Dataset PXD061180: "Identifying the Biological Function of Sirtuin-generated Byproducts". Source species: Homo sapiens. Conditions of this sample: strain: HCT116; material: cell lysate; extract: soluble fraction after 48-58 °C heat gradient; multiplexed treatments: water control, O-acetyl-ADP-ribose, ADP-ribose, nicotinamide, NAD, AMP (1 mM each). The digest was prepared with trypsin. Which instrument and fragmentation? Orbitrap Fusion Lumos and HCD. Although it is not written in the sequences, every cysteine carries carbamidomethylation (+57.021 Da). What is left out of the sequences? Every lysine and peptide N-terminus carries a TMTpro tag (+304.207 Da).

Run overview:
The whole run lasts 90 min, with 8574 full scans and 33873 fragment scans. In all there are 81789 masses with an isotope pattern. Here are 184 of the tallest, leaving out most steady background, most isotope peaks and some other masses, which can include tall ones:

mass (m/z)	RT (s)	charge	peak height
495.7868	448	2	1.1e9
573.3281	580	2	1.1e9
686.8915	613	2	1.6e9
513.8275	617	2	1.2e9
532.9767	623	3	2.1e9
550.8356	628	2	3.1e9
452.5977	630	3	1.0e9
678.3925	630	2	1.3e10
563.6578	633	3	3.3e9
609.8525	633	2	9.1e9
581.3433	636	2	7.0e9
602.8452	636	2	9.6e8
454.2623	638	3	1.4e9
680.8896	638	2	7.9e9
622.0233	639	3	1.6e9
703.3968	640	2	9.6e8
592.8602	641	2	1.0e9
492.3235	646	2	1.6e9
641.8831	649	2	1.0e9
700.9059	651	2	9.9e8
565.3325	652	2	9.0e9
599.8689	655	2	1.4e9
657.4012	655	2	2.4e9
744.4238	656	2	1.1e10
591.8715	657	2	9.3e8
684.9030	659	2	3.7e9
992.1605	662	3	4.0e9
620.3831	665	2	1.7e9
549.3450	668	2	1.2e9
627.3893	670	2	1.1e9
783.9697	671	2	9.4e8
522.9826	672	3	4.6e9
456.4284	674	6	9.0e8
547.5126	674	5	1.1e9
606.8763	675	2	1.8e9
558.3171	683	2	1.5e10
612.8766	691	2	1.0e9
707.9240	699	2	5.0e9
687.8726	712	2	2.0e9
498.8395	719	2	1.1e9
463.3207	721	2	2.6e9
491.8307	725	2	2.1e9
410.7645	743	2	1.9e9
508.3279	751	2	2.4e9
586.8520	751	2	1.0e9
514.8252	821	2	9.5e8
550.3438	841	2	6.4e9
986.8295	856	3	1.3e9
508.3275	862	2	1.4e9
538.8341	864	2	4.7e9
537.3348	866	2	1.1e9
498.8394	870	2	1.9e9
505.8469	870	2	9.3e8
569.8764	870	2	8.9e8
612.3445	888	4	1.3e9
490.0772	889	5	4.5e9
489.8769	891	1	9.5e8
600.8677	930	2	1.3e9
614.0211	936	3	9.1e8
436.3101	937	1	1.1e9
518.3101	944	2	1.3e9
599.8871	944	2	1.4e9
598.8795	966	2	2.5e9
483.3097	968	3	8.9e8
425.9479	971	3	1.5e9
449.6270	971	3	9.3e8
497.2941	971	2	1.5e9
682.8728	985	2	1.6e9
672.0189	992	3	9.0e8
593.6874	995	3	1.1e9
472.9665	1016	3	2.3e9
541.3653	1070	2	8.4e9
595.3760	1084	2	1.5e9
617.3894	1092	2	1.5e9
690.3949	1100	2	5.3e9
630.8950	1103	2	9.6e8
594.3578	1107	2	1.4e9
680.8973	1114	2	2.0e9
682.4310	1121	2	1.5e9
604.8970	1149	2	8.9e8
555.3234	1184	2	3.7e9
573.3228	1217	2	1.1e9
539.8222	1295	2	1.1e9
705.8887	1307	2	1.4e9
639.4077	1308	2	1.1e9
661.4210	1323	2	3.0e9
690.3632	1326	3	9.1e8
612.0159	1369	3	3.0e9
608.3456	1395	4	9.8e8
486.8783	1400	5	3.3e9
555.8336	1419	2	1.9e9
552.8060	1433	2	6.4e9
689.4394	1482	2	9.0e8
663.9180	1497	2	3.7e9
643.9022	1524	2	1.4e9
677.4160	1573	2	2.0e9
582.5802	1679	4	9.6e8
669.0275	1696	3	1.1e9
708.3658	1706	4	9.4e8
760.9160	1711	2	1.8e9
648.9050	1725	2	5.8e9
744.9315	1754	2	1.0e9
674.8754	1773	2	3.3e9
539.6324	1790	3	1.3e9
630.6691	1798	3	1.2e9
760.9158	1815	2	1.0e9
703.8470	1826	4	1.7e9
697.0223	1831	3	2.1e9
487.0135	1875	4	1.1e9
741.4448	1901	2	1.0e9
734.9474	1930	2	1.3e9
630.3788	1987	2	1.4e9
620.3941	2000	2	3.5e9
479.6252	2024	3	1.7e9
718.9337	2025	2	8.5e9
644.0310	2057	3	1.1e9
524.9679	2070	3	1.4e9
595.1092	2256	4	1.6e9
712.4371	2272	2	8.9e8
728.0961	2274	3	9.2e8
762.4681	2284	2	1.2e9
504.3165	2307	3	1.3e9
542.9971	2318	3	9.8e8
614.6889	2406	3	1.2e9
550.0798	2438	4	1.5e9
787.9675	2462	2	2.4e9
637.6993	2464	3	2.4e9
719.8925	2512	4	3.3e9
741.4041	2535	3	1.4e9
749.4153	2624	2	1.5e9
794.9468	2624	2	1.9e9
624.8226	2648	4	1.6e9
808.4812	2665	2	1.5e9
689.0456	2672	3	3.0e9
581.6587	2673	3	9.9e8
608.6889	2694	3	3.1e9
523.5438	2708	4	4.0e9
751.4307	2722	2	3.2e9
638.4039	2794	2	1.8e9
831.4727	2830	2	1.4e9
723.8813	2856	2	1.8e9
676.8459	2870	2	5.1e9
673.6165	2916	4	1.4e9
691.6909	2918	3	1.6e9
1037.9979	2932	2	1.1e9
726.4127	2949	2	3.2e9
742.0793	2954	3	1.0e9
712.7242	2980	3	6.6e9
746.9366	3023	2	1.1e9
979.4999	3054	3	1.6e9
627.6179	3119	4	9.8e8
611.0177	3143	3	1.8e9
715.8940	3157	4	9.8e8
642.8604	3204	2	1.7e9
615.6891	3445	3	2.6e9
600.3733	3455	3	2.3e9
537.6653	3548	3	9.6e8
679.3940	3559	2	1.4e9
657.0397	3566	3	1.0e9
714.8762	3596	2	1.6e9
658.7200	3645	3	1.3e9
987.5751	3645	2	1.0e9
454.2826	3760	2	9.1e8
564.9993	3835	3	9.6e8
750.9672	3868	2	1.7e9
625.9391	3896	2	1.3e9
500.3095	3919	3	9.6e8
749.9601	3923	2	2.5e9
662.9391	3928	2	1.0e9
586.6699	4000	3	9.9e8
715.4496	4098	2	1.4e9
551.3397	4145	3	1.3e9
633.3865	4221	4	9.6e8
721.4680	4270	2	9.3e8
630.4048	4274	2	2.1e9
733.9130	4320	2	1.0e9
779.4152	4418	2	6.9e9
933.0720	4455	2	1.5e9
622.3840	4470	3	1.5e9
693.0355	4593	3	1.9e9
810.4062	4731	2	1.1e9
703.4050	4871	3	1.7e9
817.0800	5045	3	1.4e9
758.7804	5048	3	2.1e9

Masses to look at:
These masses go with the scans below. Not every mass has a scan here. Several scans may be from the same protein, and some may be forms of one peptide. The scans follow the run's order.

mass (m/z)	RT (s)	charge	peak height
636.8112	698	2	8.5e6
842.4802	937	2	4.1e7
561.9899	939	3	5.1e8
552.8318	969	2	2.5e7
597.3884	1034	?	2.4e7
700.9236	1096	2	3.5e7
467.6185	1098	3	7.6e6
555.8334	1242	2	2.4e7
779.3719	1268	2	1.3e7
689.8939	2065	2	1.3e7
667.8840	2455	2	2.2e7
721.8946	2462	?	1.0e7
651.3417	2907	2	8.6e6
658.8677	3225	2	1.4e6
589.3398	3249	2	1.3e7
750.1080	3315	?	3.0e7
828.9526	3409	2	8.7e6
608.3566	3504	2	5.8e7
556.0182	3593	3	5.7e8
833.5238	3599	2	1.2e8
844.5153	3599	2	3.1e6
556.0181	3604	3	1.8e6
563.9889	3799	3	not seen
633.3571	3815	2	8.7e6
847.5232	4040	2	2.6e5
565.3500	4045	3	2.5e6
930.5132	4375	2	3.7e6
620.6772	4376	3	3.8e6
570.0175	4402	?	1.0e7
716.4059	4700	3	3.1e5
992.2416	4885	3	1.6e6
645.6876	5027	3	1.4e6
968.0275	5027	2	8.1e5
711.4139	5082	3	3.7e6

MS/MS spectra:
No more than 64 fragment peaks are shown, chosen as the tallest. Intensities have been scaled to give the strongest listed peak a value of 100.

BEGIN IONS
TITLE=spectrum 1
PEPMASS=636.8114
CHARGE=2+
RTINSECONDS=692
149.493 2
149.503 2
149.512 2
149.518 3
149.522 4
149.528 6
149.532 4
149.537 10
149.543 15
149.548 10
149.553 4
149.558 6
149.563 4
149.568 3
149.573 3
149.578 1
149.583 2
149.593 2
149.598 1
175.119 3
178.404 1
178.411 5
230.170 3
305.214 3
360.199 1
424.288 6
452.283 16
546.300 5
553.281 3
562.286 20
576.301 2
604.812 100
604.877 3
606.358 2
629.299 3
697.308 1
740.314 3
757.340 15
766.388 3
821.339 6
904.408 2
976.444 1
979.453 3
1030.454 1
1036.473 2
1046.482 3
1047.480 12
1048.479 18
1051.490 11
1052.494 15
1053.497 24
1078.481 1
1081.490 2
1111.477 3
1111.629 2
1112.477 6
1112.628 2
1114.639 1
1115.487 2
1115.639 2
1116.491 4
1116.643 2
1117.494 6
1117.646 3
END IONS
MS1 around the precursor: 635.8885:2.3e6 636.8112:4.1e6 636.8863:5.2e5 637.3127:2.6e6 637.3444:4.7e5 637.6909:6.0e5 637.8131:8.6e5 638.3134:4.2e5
Best hit: FPGCM[Oxidation]QGR, 0.90
Source protein: Phosphoenolpyruvate carboxykinase [GTP], mitochondrial (PCK2, Q16822)
Fragment assignments:
- 175.119: y_1
- 360.199: y_3
- 821.339: y_7
- 452.283: b_1
- 606.358: b_3
- 766.388: b_4
- 757.340: y_7-CH4SO
- 424.288: a_1
- 604.812: precursor-CH4SO++
- 305.214: intact tag

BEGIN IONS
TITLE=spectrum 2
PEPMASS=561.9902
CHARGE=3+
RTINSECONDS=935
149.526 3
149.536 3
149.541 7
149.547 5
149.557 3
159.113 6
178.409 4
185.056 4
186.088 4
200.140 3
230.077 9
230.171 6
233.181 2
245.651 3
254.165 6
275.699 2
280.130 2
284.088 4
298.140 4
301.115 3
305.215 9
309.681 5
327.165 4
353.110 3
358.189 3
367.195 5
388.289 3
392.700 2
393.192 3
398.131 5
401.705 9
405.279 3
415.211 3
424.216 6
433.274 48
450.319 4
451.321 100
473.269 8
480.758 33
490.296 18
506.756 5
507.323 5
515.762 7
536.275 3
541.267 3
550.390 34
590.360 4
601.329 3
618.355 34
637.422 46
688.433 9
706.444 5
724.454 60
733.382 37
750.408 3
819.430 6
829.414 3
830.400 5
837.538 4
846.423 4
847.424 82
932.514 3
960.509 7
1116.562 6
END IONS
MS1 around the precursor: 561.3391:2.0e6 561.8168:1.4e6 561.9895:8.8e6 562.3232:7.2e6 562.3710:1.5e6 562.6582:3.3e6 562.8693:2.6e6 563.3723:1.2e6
Best hit: QGQDNLSSVK, 0.99
Source protein: Endoplasmic reticulum resident protein 29 (ERP29, P30040)
Fragment assignments:
- 451.321: y_1
- 550.390: y_2
- 275.699: y_2++
- 637.422: y_3
- 724.454: y_4
- 837.538: y_5
- 433.274: b_1
- 490.296: b_2
- 618.355: b_3
- 733.382: b_4
- 847.424: b_5
- 960.509: b_6
- 706.444: y_4-H2O
- 473.269: b_2-NH3
- 601.329: b_3-NH3
- 829.414: b_5-H2O
- 830.400: b_5-NH3
- 1116.562: b_8-H2O
- 405.279: a_1
- 590.360: a_3
- 819.430: a_5
- 932.514: a_6
- 186.088: int(GQ)
- 230.077: int(DN)
- 301.115: int(GQD)
- 305.215: intact tag

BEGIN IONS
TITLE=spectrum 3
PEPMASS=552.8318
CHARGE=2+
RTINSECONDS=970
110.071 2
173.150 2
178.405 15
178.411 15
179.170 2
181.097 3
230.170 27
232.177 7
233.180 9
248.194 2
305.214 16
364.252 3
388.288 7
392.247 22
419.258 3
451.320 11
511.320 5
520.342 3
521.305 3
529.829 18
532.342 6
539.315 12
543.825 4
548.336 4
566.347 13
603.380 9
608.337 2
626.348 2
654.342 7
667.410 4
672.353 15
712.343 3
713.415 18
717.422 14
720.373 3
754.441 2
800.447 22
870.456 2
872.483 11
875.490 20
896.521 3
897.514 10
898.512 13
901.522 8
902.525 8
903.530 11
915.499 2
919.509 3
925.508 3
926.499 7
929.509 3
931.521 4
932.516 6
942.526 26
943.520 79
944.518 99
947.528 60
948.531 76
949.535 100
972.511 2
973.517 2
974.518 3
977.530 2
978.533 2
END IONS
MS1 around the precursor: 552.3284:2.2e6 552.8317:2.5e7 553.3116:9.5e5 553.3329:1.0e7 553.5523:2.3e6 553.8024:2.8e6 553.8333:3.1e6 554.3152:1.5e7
Best hit: unidentified

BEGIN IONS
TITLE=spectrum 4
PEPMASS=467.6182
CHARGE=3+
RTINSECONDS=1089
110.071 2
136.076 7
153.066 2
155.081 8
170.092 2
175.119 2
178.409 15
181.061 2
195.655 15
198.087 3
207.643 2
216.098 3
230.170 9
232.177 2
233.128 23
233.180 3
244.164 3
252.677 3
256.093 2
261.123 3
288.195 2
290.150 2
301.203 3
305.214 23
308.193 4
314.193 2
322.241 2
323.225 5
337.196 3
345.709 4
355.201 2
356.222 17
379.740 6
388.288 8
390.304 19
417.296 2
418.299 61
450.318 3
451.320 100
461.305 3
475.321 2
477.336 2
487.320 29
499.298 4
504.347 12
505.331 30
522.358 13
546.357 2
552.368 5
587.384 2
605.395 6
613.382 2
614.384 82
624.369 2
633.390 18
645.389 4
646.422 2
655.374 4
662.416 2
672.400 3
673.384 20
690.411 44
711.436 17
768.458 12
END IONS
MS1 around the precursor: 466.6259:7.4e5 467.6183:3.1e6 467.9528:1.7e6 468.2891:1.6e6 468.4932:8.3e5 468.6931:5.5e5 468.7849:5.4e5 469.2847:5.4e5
Best hit: ISQGPYK, 0.99
Source protein: Transcription elongation factor SPT5 (SUPT5H, O00267)
Fragment assignments:
- 451.320: y_1
- 614.384: y_2
- 711.436: y_3
- 356.222: y_3++
- 768.458: y_4
- 418.299: b_1
- 505.331: b_2
- 633.390: b_3
- 690.411: b_4
- 487.320: b_2-H2O
- 672.400: b_4-H2O
- 673.384: b_4-NH3
- 390.304: a_1
- 477.336: a_2
- 605.395: a_3
- 662.416: a_4
- 155.081: int(GP)
- 198.087: int(SQ-H2O)
- 216.098: int(SQ)
- 233.128: int(PY-CO)
- 261.123: int(PY)
- 136.076: imm(Y)
- 305.214: intact tag

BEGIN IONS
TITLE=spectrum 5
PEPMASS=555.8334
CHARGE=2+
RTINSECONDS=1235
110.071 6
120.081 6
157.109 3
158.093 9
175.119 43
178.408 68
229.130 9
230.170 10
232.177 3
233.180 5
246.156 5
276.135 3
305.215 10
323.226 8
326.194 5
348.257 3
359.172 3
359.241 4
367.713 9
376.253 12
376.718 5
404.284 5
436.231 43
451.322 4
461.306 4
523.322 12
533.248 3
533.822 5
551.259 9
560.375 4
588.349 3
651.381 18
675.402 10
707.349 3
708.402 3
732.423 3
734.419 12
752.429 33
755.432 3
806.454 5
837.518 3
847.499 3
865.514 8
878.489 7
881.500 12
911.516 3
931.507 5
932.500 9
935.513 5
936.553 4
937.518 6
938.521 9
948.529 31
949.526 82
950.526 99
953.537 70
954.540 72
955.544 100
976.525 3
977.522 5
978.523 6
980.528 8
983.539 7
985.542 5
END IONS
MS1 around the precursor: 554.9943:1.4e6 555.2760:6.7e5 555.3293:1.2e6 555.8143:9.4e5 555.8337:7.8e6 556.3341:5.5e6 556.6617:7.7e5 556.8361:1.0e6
Best hit: AFQTIAR, 0.80; alternatively AFQTLAR, 0.15
Source protein: Ras-related protein Rab-7a (RAB7A, P51149) (or a close relative)
Fragment assignments, taking the likeliest candidate:
- 175.119: y_1
- 246.156: y_2
- 359.241: y_3
- 588.349: y_5
- 376.253: b_1
- 523.322: b_2
- 651.381: b_3
- 752.429: b_4
- 865.514: b_5
- 936.553: b_6
- 157.109: y_1-H2O
- 158.093: y_1-NH3
- 229.130: y_2-NH3
- 734.419: b_4-H2O
- 847.499: b_5-H2O
- 348.257: a_1
- 837.518: a_5
- 120.081: imm(F)
- 305.215: intact tag

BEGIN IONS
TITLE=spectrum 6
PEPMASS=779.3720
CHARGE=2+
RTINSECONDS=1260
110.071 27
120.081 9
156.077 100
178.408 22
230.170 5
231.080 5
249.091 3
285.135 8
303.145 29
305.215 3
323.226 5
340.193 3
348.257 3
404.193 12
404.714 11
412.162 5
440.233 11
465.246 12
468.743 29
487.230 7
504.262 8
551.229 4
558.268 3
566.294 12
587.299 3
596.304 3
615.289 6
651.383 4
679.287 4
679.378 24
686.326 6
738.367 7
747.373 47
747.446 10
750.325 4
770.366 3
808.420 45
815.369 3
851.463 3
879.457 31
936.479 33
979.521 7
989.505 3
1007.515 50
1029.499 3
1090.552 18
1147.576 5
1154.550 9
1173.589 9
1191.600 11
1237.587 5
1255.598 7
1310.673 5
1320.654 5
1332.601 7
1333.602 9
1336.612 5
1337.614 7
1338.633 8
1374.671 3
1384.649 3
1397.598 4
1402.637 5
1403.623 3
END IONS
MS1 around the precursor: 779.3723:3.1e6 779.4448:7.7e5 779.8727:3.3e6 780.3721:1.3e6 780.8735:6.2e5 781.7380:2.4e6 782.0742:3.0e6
Best hit: no reliable match

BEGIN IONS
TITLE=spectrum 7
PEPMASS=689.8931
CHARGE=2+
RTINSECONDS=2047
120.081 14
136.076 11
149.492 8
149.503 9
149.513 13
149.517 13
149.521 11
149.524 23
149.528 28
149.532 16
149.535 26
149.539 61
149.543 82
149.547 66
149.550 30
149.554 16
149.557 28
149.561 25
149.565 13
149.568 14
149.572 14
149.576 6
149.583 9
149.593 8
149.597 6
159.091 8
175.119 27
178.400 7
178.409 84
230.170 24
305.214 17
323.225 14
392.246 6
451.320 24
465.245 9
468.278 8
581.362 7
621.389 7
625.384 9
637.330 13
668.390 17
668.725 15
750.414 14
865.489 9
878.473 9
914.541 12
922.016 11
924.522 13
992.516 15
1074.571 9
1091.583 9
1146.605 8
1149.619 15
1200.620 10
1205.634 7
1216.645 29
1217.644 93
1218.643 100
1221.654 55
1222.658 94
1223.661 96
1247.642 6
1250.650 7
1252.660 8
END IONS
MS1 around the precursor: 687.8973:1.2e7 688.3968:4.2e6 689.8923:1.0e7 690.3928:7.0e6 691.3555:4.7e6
Best hit: CATLQNVLR, 0.90
Source protein: Importin subunit beta-1 (KPNB1, Q14974)
Fragment assignments:
- 175.119: y_1
- 914.541: y_8
- 465.245: b_1
- 637.330: b_3
- 750.414: b_4
- 878.473: b_5
- 992.516: b_6
- 1091.583: b_7
- 305.214: intact tag

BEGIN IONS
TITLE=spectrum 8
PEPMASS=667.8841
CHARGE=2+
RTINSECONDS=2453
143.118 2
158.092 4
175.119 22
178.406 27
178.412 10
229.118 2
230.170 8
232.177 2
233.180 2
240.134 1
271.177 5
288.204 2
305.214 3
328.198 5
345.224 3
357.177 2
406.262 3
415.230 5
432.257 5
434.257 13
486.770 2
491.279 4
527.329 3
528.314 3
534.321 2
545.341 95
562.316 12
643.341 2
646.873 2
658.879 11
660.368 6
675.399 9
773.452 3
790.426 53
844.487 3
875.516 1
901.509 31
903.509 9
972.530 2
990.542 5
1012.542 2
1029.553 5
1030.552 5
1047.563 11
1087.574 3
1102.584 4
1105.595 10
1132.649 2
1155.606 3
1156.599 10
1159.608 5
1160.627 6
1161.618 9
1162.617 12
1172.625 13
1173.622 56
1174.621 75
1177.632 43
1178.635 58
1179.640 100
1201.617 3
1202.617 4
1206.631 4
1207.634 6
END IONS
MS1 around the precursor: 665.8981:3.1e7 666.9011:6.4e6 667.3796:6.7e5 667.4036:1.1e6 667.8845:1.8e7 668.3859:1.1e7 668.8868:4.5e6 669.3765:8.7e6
Best hit: EGALDLSGLR, 0.99
Source protein: Phosphoenolpyruvate carboxykinase [GTP], mitochondrial (PCK2, Q16822)
Fragment assignments:
- 175.119: y_1
- 288.204: y_2
- 345.224: y_3
- 432.257: y_4
- 545.341: y_5
- 660.368: y_6
- 773.452: y_7
- 844.487: y_8
- 901.509: y_9
- 434.257: b_1
- 491.279: b_2
- 562.316: b_3
- 675.399: b_4
- 790.426: b_5
- 903.509: b_6
- 990.542: b_7
- 1047.563: b_8
- 158.092: y_1-NH3
- 271.177: y_2-NH3
- 328.198: y_3-NH3
- 415.230: y_4-NH3
- 527.329: y_5-H2O
- 528.314: y_5-NH3
- 643.341: y_6-NH3
- 972.530: b_7-H2O
- 1029.553: b_8-H2O
- 406.262: a_1
- 534.321: a_3
- 875.516: a_6
- 658.879: precursor-H2O++
- 229.118: int(LD)
- 357.177: int(GALD)
- 305.214: intact tag
- 1030.552: b_8-H2O M+1

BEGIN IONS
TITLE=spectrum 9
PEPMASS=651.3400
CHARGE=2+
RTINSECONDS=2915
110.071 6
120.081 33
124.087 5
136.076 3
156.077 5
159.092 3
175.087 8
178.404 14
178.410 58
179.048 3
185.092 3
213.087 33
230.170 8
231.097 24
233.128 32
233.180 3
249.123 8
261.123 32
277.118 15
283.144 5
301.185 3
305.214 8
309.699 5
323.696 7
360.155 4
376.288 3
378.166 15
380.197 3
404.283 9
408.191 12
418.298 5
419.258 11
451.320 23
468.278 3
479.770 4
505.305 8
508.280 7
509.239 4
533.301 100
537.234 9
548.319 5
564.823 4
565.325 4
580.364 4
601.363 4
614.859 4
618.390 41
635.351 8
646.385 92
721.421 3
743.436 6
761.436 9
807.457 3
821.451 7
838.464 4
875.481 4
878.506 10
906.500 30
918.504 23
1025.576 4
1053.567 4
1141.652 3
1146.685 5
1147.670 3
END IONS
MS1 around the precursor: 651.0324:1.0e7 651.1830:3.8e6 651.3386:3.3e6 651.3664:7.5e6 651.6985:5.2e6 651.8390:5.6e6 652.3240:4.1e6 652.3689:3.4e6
Best hit: NNIPYFET, 0.98
Source protein: Ras-related protein Rab-7a (RAB7A, P51149)
Fragment assignments:
- 419.258: b_1
- 533.301: b_2
- 646.385: b_3
- 743.436: b_4
- 906.500: b_5
- 1053.567: b_6
- 231.097: y_2-H2O
- 378.166: y_3-H2O
- 505.305: a_2
- 618.390: a_3
- 878.506: a_5
- 1025.576: a_6
- 233.128: int(PY-CO)
- 249.123: int(FE-CO)
- 261.123: int(PY)
- 277.118: int(FE)
- 408.191: int(PYF)
- 537.234: int(PYFE)
- 120.081: imm(F)
- 136.076: imm(Y)
- 305.214: intact tag

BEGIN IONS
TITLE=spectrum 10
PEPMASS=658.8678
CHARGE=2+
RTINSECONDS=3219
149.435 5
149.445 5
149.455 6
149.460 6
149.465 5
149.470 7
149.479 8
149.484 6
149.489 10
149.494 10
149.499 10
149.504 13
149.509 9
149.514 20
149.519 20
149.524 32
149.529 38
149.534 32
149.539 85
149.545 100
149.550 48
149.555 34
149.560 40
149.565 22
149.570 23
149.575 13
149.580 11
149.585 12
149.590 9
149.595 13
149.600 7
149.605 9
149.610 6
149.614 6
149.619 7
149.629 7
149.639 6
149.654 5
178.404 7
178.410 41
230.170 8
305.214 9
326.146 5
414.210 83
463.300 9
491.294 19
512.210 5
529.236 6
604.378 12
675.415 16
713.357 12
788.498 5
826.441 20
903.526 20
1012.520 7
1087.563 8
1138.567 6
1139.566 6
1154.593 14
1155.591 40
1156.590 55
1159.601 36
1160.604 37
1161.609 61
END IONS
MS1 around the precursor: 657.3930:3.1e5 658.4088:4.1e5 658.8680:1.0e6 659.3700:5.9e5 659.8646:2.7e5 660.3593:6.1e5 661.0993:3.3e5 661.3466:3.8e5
Best hit: WLAIDAN[Ammonia-loss]AR, 0.65
Source protein: Importin subunit beta-1 (KPNB1, Q14974), if the peptide is right
Fragment assignments:
- 414.210: y_4
- 529.236: y_5
- 713.357: y_7
- 826.441: y_8
- 491.294: b_1
- 604.378: b_2
- 675.415: b_3
- 788.498: b_4
- 903.526: b_5
- 326.146: y_3-NH3
- 512.210: y_5-NH3
- 463.300: a_1
- 305.214: intact tag

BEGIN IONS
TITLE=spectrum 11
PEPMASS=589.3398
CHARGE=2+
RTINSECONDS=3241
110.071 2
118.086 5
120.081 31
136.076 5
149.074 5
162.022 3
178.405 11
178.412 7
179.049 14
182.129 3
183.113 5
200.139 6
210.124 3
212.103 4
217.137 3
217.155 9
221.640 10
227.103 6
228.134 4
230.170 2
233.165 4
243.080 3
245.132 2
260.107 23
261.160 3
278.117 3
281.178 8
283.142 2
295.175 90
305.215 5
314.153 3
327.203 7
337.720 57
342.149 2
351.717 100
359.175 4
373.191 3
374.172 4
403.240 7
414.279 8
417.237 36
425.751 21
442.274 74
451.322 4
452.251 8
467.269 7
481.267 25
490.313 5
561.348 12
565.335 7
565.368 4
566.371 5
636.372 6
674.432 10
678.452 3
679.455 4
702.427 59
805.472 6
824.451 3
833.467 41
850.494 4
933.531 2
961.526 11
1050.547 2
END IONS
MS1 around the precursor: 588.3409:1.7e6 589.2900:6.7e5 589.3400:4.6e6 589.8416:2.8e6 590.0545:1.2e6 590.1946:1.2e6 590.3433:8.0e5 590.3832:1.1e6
Best hit: HFIMQVV, 0.90
Source protein: Importin subunit beta-1 (KPNB1, Q14974)
Fragment assignments:
- 118.086: y_1
- 217.155: y_2
- 442.274: b_1
- 702.427: b_3
- 833.467: b_4
- 417.237: b_4++
- 961.526: b_5
- 481.267: b_5++
- 327.203: y_3-H2O
- 414.279: a_1
- 561.348: a_2
- 674.432: a_3
- 805.472: a_4
- 933.531: a_5
- 359.175: int(MQV)
- 373.191: int(IMQ)
- 110.071: imm(H)
- 120.081: imm(F)
- 305.215: intact tag

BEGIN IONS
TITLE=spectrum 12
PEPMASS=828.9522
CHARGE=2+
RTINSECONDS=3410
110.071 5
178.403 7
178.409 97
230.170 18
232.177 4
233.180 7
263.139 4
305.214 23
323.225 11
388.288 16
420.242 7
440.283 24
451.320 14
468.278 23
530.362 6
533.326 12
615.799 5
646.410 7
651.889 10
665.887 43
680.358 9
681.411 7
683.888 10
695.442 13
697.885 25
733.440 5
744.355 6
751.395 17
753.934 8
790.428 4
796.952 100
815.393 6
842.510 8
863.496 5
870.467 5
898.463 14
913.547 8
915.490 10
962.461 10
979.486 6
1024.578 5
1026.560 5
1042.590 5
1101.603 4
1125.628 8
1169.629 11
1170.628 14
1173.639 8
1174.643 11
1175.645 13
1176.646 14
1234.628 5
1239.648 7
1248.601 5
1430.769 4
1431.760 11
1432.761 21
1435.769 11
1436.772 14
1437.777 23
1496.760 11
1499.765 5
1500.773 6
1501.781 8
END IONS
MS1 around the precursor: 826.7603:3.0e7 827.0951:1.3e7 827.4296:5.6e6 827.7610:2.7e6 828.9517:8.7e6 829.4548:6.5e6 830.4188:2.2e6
Best hit: YM[Oxidation]EAFKPF, 0.99
Source protein: Importin subunit beta-1 (KPNB1, Q14974)
Fragment assignments:
- 263.139: y_2
- 695.442: y_3
- 842.510: y_4
- 913.547: y_5
- 1042.590: y_6
- 468.278: b_1
- 744.355: b_3
- 815.393: b_4
- 962.461: b_5
- 697.885: b_6++
- 1024.578: y_6-H2O
- 1125.628: y_7-CH4SO
- 680.358: b_3-CH4SO
- 751.395: b_4-CH4SO
- 898.463: b_5-CH4SO
- 440.283: a_1
- 796.952: precursor-CH4SO++
- 305.214: intact tag

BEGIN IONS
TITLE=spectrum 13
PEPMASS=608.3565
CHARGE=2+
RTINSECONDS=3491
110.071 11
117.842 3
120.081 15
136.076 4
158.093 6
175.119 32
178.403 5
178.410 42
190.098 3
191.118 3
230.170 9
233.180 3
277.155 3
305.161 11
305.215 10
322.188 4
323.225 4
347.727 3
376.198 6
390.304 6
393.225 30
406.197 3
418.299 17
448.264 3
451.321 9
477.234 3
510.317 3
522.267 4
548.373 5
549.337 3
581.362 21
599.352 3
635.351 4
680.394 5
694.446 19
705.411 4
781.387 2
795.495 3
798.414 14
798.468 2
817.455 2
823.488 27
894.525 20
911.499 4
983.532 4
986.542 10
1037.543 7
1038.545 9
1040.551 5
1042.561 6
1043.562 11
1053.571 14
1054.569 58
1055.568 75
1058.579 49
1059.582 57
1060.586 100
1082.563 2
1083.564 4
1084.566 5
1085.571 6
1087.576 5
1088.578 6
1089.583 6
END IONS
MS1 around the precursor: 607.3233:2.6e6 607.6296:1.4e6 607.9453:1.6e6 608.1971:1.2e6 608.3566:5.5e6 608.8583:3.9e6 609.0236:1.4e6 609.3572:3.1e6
Best hit: LYLEAFR, 0.99
Source protein: Golgi-specific brefeldin A-resistance guanine nucleotide exchange factor 1 (GBF1, Q92538)
Fragment assignments:
- 175.119: y_1
- 322.188: y_2
- 393.225: y_3
- 522.267: y_4
- 635.351: y_5
- 798.414: y_6
- 418.299: b_1
- 581.362: b_2
- 694.446: b_3
- 823.488: b_4
- 894.525: b_5
- 158.093: y_1-NH3
- 305.161: y_2-NH3
- 376.198: y_3-NH3
- 781.387: y_6-NH3
- 390.304: a_1
- 795.495: a_4
- 599.352: precursor-H2O++
- 406.197: int(YLE)
- 477.234: int(YLEA)
- 120.081: imm(F)
- 136.076: imm(Y)
- 305.215: intact tag

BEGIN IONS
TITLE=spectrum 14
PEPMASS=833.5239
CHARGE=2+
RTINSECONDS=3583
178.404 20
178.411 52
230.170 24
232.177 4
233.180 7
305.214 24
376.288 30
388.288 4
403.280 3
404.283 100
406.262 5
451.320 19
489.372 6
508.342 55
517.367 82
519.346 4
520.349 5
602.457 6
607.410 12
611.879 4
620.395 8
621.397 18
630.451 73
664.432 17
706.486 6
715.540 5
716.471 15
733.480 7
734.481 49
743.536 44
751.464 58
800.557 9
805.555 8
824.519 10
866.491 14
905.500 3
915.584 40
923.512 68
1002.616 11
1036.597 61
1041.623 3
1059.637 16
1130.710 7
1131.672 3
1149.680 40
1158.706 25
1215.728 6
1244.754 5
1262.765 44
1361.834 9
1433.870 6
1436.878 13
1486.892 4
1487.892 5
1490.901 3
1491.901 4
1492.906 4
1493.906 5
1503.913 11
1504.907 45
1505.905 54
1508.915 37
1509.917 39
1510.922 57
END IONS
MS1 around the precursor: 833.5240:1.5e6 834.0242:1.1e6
Best hit: VIILGDSGVGK, 0.99
Source protein: Ras-related protein Rab-7a (RAB7A, P51149)
Fragment assignments:
- 451.320: y_1
- 508.342: y_2
- 607.410: y_3
- 664.432: y_4
- 751.464: y_5
- 866.491: y_6
- 923.512: y_7
- 1036.597: y_8
- 1149.680: y_9
- 1262.765: y_10
- 404.283: b_1
- 517.367: b_2
- 630.451: b_3
- 743.536: b_4
- 800.557: b_5
- 915.584: b_6
- 1002.616: b_7
- 1059.637: b_8
- 1158.706: b_9
- 1215.728: b_10
- 905.500: y_7-H2O
- 1131.672: y_9-H2O
- 1244.754: y_10-H2O
- 1041.623: b_8-H2O
- 376.288: a_1
- 489.372: a_2
- 602.457: a_3
- 715.540: a_4
- 1130.710: a_9
- 824.519: precursor-H2O++
- 305.214: intact tag

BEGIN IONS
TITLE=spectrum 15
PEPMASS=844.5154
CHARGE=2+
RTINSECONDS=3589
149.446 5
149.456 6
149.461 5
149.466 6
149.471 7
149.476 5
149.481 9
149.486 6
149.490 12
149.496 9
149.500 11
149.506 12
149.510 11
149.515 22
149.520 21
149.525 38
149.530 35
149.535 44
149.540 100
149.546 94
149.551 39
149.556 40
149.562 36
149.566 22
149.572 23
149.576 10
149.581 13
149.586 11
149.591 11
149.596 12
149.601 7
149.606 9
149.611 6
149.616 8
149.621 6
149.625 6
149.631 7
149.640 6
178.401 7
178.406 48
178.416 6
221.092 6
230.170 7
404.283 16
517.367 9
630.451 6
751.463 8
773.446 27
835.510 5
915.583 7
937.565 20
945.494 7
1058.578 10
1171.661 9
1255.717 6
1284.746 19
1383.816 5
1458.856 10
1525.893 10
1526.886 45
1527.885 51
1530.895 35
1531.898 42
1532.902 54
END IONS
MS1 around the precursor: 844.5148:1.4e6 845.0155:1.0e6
Best hit: VIILGDSGVGK with a sodium ion in place of a proton (+21.982 Da); the site is not settled, 0.40
Source protein: Ras-related protein Rab-7a (RAB7A, P51149), if the peptide is right
Fragment assignments:
- 751.463: y_5
- 945.494: y_7
- 1058.578: y_8
- 1171.661: y_9
- 1284.746: y_10
- 404.283: b_1
- 517.367: b_2
- 630.451: b_3
- 937.565: b_6
- 835.510: precursor-H2O++

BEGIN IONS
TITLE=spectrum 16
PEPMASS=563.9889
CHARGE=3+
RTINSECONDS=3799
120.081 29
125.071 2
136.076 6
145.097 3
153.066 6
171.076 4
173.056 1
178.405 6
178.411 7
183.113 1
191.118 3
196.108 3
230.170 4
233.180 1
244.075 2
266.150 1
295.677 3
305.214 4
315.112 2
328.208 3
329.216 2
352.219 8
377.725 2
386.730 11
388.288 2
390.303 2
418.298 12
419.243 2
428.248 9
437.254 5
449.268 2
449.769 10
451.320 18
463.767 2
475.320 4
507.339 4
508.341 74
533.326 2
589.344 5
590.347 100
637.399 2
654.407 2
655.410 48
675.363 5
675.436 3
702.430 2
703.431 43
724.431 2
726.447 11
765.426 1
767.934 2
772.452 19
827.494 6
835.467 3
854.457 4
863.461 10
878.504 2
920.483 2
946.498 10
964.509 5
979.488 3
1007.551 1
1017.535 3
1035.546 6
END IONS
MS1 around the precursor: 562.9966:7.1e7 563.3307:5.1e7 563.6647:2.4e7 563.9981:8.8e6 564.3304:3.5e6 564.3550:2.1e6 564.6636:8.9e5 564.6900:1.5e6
Best hit: IGDLCTAFGK, 0.99
Source protein: Importin subunit beta-1 (KPNB1, Q14974)
Fragment assignments:
- 451.320: y_1
- 508.341: y_2
- 655.410: y_3
- 328.208: y_3++
- 726.447: y_4
- 827.494: y_5
- 418.298: b_1
- 475.320: b_2
- 590.347: b_3
- 703.431: b_4
- 863.461: b_5
- 964.509: b_6
- 1035.546: b_7
- 637.399: y_3-H2O
- 946.498: b_6-H2O
- 1017.535: b_7-H2O
- 390.303: a_1
- 675.436: a_4
- 835.467: a_5
- 1007.551: a_7
- 173.056: int(GD)
- 120.081: imm(F)
- 305.214: intact tag

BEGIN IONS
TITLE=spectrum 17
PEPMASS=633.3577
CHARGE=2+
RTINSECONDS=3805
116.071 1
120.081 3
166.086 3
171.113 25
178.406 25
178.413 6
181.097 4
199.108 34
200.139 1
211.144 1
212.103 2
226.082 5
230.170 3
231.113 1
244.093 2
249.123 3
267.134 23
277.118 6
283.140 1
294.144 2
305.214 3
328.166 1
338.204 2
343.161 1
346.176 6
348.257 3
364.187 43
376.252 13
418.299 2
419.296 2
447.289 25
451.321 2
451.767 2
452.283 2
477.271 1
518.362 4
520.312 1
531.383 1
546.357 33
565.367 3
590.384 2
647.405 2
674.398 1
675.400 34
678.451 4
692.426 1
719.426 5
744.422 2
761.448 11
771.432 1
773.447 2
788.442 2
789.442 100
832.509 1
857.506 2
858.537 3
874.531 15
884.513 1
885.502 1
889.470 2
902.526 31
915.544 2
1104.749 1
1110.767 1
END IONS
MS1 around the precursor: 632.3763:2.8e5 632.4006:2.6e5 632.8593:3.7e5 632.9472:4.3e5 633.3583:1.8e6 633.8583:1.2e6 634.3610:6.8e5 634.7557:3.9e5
Best hit: AAVENLPTF, 0.99
Source protein: Importin subunit beta-1 (KPNB1, Q14974)
Fragment assignments:
- 166.086: y_1
- 267.134: y_2
- 364.187: y_3
- 477.271: y_4
- 376.252: b_1
- 447.289: b_2
- 546.357: b_3
- 675.400: b_4
- 789.442: b_5
- 902.526: b_6
- 249.123: y_2-H2O
- 346.176: y_3-H2O
- 771.432: b_5-H2O
- 884.513: b_6-H2O
- 885.502: b_6-NH3
- 348.257: a_1
- 419.296: a_2
- 518.362: a_3
- 647.405: a_4
- 761.448: a_5
- 874.531: a_6
- 171.113: int(AV)
- 181.097: int(PT-H2O)
- 199.108: int(PT)
- 211.144: int(LP)
- 226.082: int(EN-H2O)
- 244.093: int(EN)
- 343.161: int(VEN)
- 120.081: imm(F)
- 305.214: intact tag

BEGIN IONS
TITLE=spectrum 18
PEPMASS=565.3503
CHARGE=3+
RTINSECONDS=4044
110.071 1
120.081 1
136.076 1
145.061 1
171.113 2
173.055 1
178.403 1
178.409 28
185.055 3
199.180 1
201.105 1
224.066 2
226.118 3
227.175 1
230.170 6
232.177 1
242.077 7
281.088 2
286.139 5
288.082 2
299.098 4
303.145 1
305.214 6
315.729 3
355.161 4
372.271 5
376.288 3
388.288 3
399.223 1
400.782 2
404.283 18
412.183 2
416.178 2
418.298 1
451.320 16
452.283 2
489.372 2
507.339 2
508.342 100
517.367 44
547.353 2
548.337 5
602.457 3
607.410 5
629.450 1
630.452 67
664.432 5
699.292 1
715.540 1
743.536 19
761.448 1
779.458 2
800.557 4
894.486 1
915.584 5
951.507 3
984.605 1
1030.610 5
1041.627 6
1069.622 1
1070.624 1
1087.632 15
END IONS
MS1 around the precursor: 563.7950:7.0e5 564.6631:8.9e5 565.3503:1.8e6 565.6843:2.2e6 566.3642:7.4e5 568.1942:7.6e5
Compared with scan 14, this peptide measures about 28.00 Da heavier. Recurring here: that scan's b_3, b_4, b_5, b_6, y_1, y_2, y_3 and y_4. Shifted by that mass: that scan's b_7 to 1030.610, b_8 to 1087.632, y_5 to 779.458, y_6 to 894.486, y_7 to 951.507.
Best hit: VIILGDS[Formyl]GVGK, 0.90
Source protein: Ras-related protein Rab-7a (RAB7A, P51149)
Fragment assignments:
- 451.320: y_1
- 508.342: y_2
- 607.410: y_3
- 664.432: y_4
- 779.458: y_5
- 894.486: y_6
- 951.507: y_7
- 404.283: b_1
- 517.367: b_2
- 630.452: b_3
- 743.536: b_4
- 800.557: b_5
- 915.584: b_6
- 1030.610: b_7
- 1087.632: b_8
- 761.448: y_5-H2O
- 1069.622: b_8-H2O
- 376.288: a_1
- 489.372: a_2
- 602.457: a_3
- 715.540: a_4
- 145.061: int(GD-CO)
- 171.113: int(LG)
- 173.055: int(GD)
- 199.180: int(II-CO)
- 227.175: int(II)
- 286.139: int(LGD)
- 288.082: int(GDS[Formyl])
- 399.223: int(ILGD)
- 305.214: intact tag
- 1070.624: b_8-H2O M+1

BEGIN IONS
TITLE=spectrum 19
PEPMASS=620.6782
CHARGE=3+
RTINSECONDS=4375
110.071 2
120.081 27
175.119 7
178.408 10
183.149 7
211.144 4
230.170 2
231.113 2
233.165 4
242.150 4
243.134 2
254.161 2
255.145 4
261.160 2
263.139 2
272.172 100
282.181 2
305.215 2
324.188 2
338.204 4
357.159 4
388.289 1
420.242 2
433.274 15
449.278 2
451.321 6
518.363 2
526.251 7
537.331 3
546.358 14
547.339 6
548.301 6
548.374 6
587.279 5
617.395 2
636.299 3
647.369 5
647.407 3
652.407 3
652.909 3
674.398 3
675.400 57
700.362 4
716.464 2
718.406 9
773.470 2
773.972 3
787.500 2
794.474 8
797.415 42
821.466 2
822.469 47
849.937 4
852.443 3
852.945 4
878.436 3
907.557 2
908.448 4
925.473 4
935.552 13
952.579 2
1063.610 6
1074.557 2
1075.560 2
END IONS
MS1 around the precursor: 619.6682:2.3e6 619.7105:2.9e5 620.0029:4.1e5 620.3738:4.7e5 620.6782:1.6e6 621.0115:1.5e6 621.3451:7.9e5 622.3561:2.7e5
Best hit: QLEFLQPLAEDPR, 0.99
Source protein: Carbohydrate sulfotransferase 3 (CHST3, Q7LGC8)
Fragment assignments:
- 175.119: y_1
- 272.172: y_2
- 587.279: y_5
- 700.362: y_6
- 797.415: y_7
- 925.473: y_8
- 433.274: b_1
- 546.358: b_2
- 675.400: b_3
- 822.469: b_4
- 935.552: b_5
- 1063.610: b_6
- 254.161: y_2-H2O
- 255.145: y_2-NH3
- 908.448: y_8-NH3
- 518.363: a_2
- 647.407: a_3
- 794.474: a_4
- 907.557: a_5
- 183.149: int(PL-CO)
- 211.144: int(PL)
- 233.165: int(FL-CO)
- 242.150: int(LQ)
- 243.134: int(LE)
- 261.160: int(FL)
- 282.181: int(PLA)
- 526.251: int(PLAED)
- 120.081: imm(F)
- 305.215: intact tag

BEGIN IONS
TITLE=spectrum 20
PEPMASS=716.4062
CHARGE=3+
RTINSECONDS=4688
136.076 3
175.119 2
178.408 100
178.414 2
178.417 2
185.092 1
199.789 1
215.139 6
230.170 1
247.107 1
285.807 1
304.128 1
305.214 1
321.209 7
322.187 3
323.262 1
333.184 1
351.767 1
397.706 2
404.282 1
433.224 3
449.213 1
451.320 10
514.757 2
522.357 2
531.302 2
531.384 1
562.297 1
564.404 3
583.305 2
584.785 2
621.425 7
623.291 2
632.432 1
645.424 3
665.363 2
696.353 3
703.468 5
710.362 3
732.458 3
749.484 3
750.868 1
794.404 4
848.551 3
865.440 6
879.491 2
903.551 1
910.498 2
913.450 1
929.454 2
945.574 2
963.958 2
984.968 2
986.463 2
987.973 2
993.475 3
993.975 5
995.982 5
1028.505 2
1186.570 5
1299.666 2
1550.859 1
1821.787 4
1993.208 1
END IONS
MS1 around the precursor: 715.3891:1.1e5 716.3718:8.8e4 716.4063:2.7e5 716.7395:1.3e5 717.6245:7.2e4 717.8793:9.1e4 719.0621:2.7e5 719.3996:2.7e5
Best hit: SCLEAYTGIVQGLK, 0.99
Source protein: Importin subunit beta-1 (KPNB1, Q14974)
Fragment assignments:
- 451.320: y_1
- 564.404: y_2
- 621.425: y_3
- 749.484: y_4
- 848.551: y_5
- 665.363: b_3
- 794.404: b_4
- 865.440: b_5
- 1028.505: b_6
- 1186.570: b_8
- 1299.666: b_9
- 732.458: y_4-NH3
- 136.076: imm(Y)
- 305.214: intact tag

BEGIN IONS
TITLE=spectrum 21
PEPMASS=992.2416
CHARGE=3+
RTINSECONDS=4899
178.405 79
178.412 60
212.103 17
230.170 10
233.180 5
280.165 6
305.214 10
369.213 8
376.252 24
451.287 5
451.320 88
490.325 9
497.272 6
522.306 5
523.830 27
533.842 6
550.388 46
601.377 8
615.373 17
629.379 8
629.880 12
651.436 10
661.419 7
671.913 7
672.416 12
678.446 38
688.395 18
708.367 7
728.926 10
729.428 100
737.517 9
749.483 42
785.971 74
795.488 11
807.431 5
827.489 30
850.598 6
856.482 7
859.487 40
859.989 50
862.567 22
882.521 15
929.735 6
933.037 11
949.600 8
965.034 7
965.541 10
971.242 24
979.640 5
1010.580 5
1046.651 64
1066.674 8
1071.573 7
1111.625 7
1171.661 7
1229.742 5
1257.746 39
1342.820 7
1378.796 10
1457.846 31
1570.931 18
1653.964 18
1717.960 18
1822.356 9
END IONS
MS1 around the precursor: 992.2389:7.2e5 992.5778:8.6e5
Best hit: KLESYLDLM[Oxidation]PNPSLAQVK, 0.99
Source protein: HAUS augmin-like complex subunit 1 (HAUS1, Q96CS2)
Fragment assignments:
- 451.320: y_1
- 550.388: y_2
- 678.446: y_3
- 749.483: y_4
- 862.567: y_5
- 949.600: y_6
- 1046.651: y_7
- 523.830: y_7++
- 1257.746: y_9
- 629.379: y_9++
- 737.517: b_1
- 850.598: b_2
- 979.640: b_3
- 490.325: b_3++
- 1066.674: b_4
- 533.842: b_4++
- 1229.742: b_5
- 615.373: b_5++
- 1342.820: b_6
- 671.913: b_6++
- 1457.846: b_7
- 729.428: b_7++
- 1570.931: b_8
- 785.971: b_8++
- 1717.960: b_9
- 859.487: b_9++
- 965.034: b_11++
- 661.419: y_3-NH3
- 1653.964: b_9-CH4SO
- 212.103: int(PN)
- 369.213: int(PSLA)
- 497.272: int(PSLAQ)
- 305.214: intact tag
- 629.880: y_9++ M+1
- 859.989: b_9++ M+1
- 965.541: b_11++ M+1

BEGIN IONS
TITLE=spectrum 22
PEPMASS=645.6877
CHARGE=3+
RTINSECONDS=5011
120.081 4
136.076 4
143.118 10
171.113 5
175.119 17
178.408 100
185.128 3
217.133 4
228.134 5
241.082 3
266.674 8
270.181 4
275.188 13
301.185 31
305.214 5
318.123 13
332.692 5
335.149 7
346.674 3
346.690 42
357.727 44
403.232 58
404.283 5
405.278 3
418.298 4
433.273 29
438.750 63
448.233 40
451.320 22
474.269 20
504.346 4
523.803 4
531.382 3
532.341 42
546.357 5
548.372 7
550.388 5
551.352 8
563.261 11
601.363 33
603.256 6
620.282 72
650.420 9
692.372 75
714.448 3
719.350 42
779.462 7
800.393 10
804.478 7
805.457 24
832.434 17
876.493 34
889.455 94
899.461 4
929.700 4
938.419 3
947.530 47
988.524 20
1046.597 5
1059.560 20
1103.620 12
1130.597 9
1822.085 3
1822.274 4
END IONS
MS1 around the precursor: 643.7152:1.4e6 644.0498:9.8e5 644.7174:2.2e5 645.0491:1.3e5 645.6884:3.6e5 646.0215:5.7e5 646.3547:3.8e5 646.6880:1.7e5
Best hit: QVCLAAVGLVGDLCR, 0.99
Source protein: Importin subunit beta-1 (KPNB1, Q14974)
Fragment assignments:
- 175.119: y_1
- 335.149: y_2
- 448.233: y_3
- 563.261: y_4
- 620.282: y_5
- 719.350: y_6
- 832.434: y_7
- 889.455: y_8
- 988.524: y_9
- 1059.560: y_10
- 1130.597: y_11
- 433.273: b_1
- 532.341: b_2
- 692.372: b_3
- 805.457: b_4
- 876.493: b_5
- 947.530: b_6
- 1046.597: b_7
- 1103.620: b_8
- 318.123: y_2-NH3
- 603.256: y_5-NH3
- 405.278: a_1
- 504.346: a_2
- 143.118: int(AV-CO)
- 171.113: int(AV)
- 185.128: int(LA)
- 228.134: int(AVG)
- 270.181: int(VGL)
- 305.214: intact tag

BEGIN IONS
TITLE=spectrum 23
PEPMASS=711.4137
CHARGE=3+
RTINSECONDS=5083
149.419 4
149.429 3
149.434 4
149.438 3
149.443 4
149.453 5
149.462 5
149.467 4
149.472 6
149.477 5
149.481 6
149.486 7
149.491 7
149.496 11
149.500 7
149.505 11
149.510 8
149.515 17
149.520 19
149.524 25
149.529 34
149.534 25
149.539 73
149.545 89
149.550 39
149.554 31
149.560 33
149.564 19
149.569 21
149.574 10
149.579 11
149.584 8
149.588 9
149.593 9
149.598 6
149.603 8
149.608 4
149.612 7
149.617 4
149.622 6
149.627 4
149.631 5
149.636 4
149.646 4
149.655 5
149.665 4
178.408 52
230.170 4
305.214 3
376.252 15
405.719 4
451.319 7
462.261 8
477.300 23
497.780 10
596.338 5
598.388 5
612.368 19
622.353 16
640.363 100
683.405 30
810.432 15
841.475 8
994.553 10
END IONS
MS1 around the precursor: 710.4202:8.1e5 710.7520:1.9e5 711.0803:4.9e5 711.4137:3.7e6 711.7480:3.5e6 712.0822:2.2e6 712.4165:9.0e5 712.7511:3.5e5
Best hit: SVFGDIALAIGGEFK, 0.75
Source protein: Importin subunit beta-1 (KPNB1, Q14974), if the peptide is right
Fragment assignments:
- 451.319: y_1
- 598.388: y_2
- 841.475: y_5
- 810.432: b_5
- 994.553: b_7
- 305.214: intact tag

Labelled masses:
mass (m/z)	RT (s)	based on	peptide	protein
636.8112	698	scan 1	FPGCM[Oxidation]QGR	PCK2
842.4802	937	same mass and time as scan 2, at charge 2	QGQDNLSSVK	ERP29
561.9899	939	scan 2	QGQDNLSSVK	ERP29
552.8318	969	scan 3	unassigned	-
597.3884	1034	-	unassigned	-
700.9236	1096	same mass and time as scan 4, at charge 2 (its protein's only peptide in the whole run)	ISQGPYK	SUPT5H (rests on one peptide)
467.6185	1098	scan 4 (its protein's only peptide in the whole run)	ISQGPYK	SUPT5H (rests on one peptide)
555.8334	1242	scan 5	AFQTIAR (I or L uncertain)	RAB7A (or a close relative)
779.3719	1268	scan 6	unassigned	-
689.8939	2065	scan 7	CATLQNVLR	KPNB1
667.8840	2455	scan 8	EGALDLSGLR	PCK2
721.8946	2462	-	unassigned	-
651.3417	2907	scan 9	NNIPYFET	RAB7A
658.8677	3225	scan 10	WLAIDAN[Ammonia-loss]AR (uncertain)	KPNB1, if the peptide is right
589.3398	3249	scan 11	HFIMQVV	KPNB1
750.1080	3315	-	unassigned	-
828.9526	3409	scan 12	YM[Oxidation]EAFKPF	KPNB1
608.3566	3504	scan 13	LYLEAFR	GBF1
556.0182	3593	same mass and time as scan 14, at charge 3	VIILGDSGVGK	RAB7A
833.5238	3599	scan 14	VIILGDSGVGK	RAB7A
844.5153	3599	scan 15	VIILGDSGVGK plus a sodium ion in place of a proton (+21.982 Da), site not determined (only a guess)	RAB7A, if the peptide is right
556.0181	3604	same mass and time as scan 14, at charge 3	VIILGDSGVGK	RAB7A
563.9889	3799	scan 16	IGDLCTAFGK	KPNB1
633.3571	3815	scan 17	AAVENLPTF	KPNB1
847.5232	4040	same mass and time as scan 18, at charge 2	VIILGDS[Formyl]GVGK	RAB7A
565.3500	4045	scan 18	VIILGDS[Formyl]GVGK	RAB7A
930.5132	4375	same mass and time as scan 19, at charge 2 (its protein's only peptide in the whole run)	QLEFLQPLAEDPR	CHST3 (rests on one peptide)
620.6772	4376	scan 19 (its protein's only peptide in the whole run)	QLEFLQPLAEDPR	CHST3 (rests on one peptide)
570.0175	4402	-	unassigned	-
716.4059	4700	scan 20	SCLEAYTGIVQGLK	KPNB1
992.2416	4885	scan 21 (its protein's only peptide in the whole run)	KLESYLDLM[Oxidation]PNPSLAQVK	HAUS1 (rests on one peptide)
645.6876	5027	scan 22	QVCLAAVGLVGDLCR	KPNB1
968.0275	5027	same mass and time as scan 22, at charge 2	QVCLAAVGLVGDLCR	KPNB1
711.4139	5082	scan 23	SVFGDIALAIGGEFK (uncertain)	KPNB1, if the peptide is right

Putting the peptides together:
- Scans 1 and 8: 2 peptides of Phosphoenolpyruvate carboxykinase [GTP], mitochondrial (PCK2, Q16822). These scans cover residues 148-155 and 579-588 of its 640 residues.
- Scans 5, 9, 14 and 18: 3 peptides of Ras-related protein Rab-7a (RAB7A, P51149). These scans cover residues 11-21, 147-154 and 165-171 of its 207 residues. 1 of the peptides could also come from a close relative. Scan 15 may belong here too.
- Scans 7, 11, 12, 16, 17, 20 and 22: 7 peptides of Importin subunit beta-1 (KPNB1, Q14974). These scans cover residues 28-36, 216-222, 585-593, 646-653, 665-679, 764-777 and 822-831 of its 876 residues. Scans 10 and 23 may belong here too.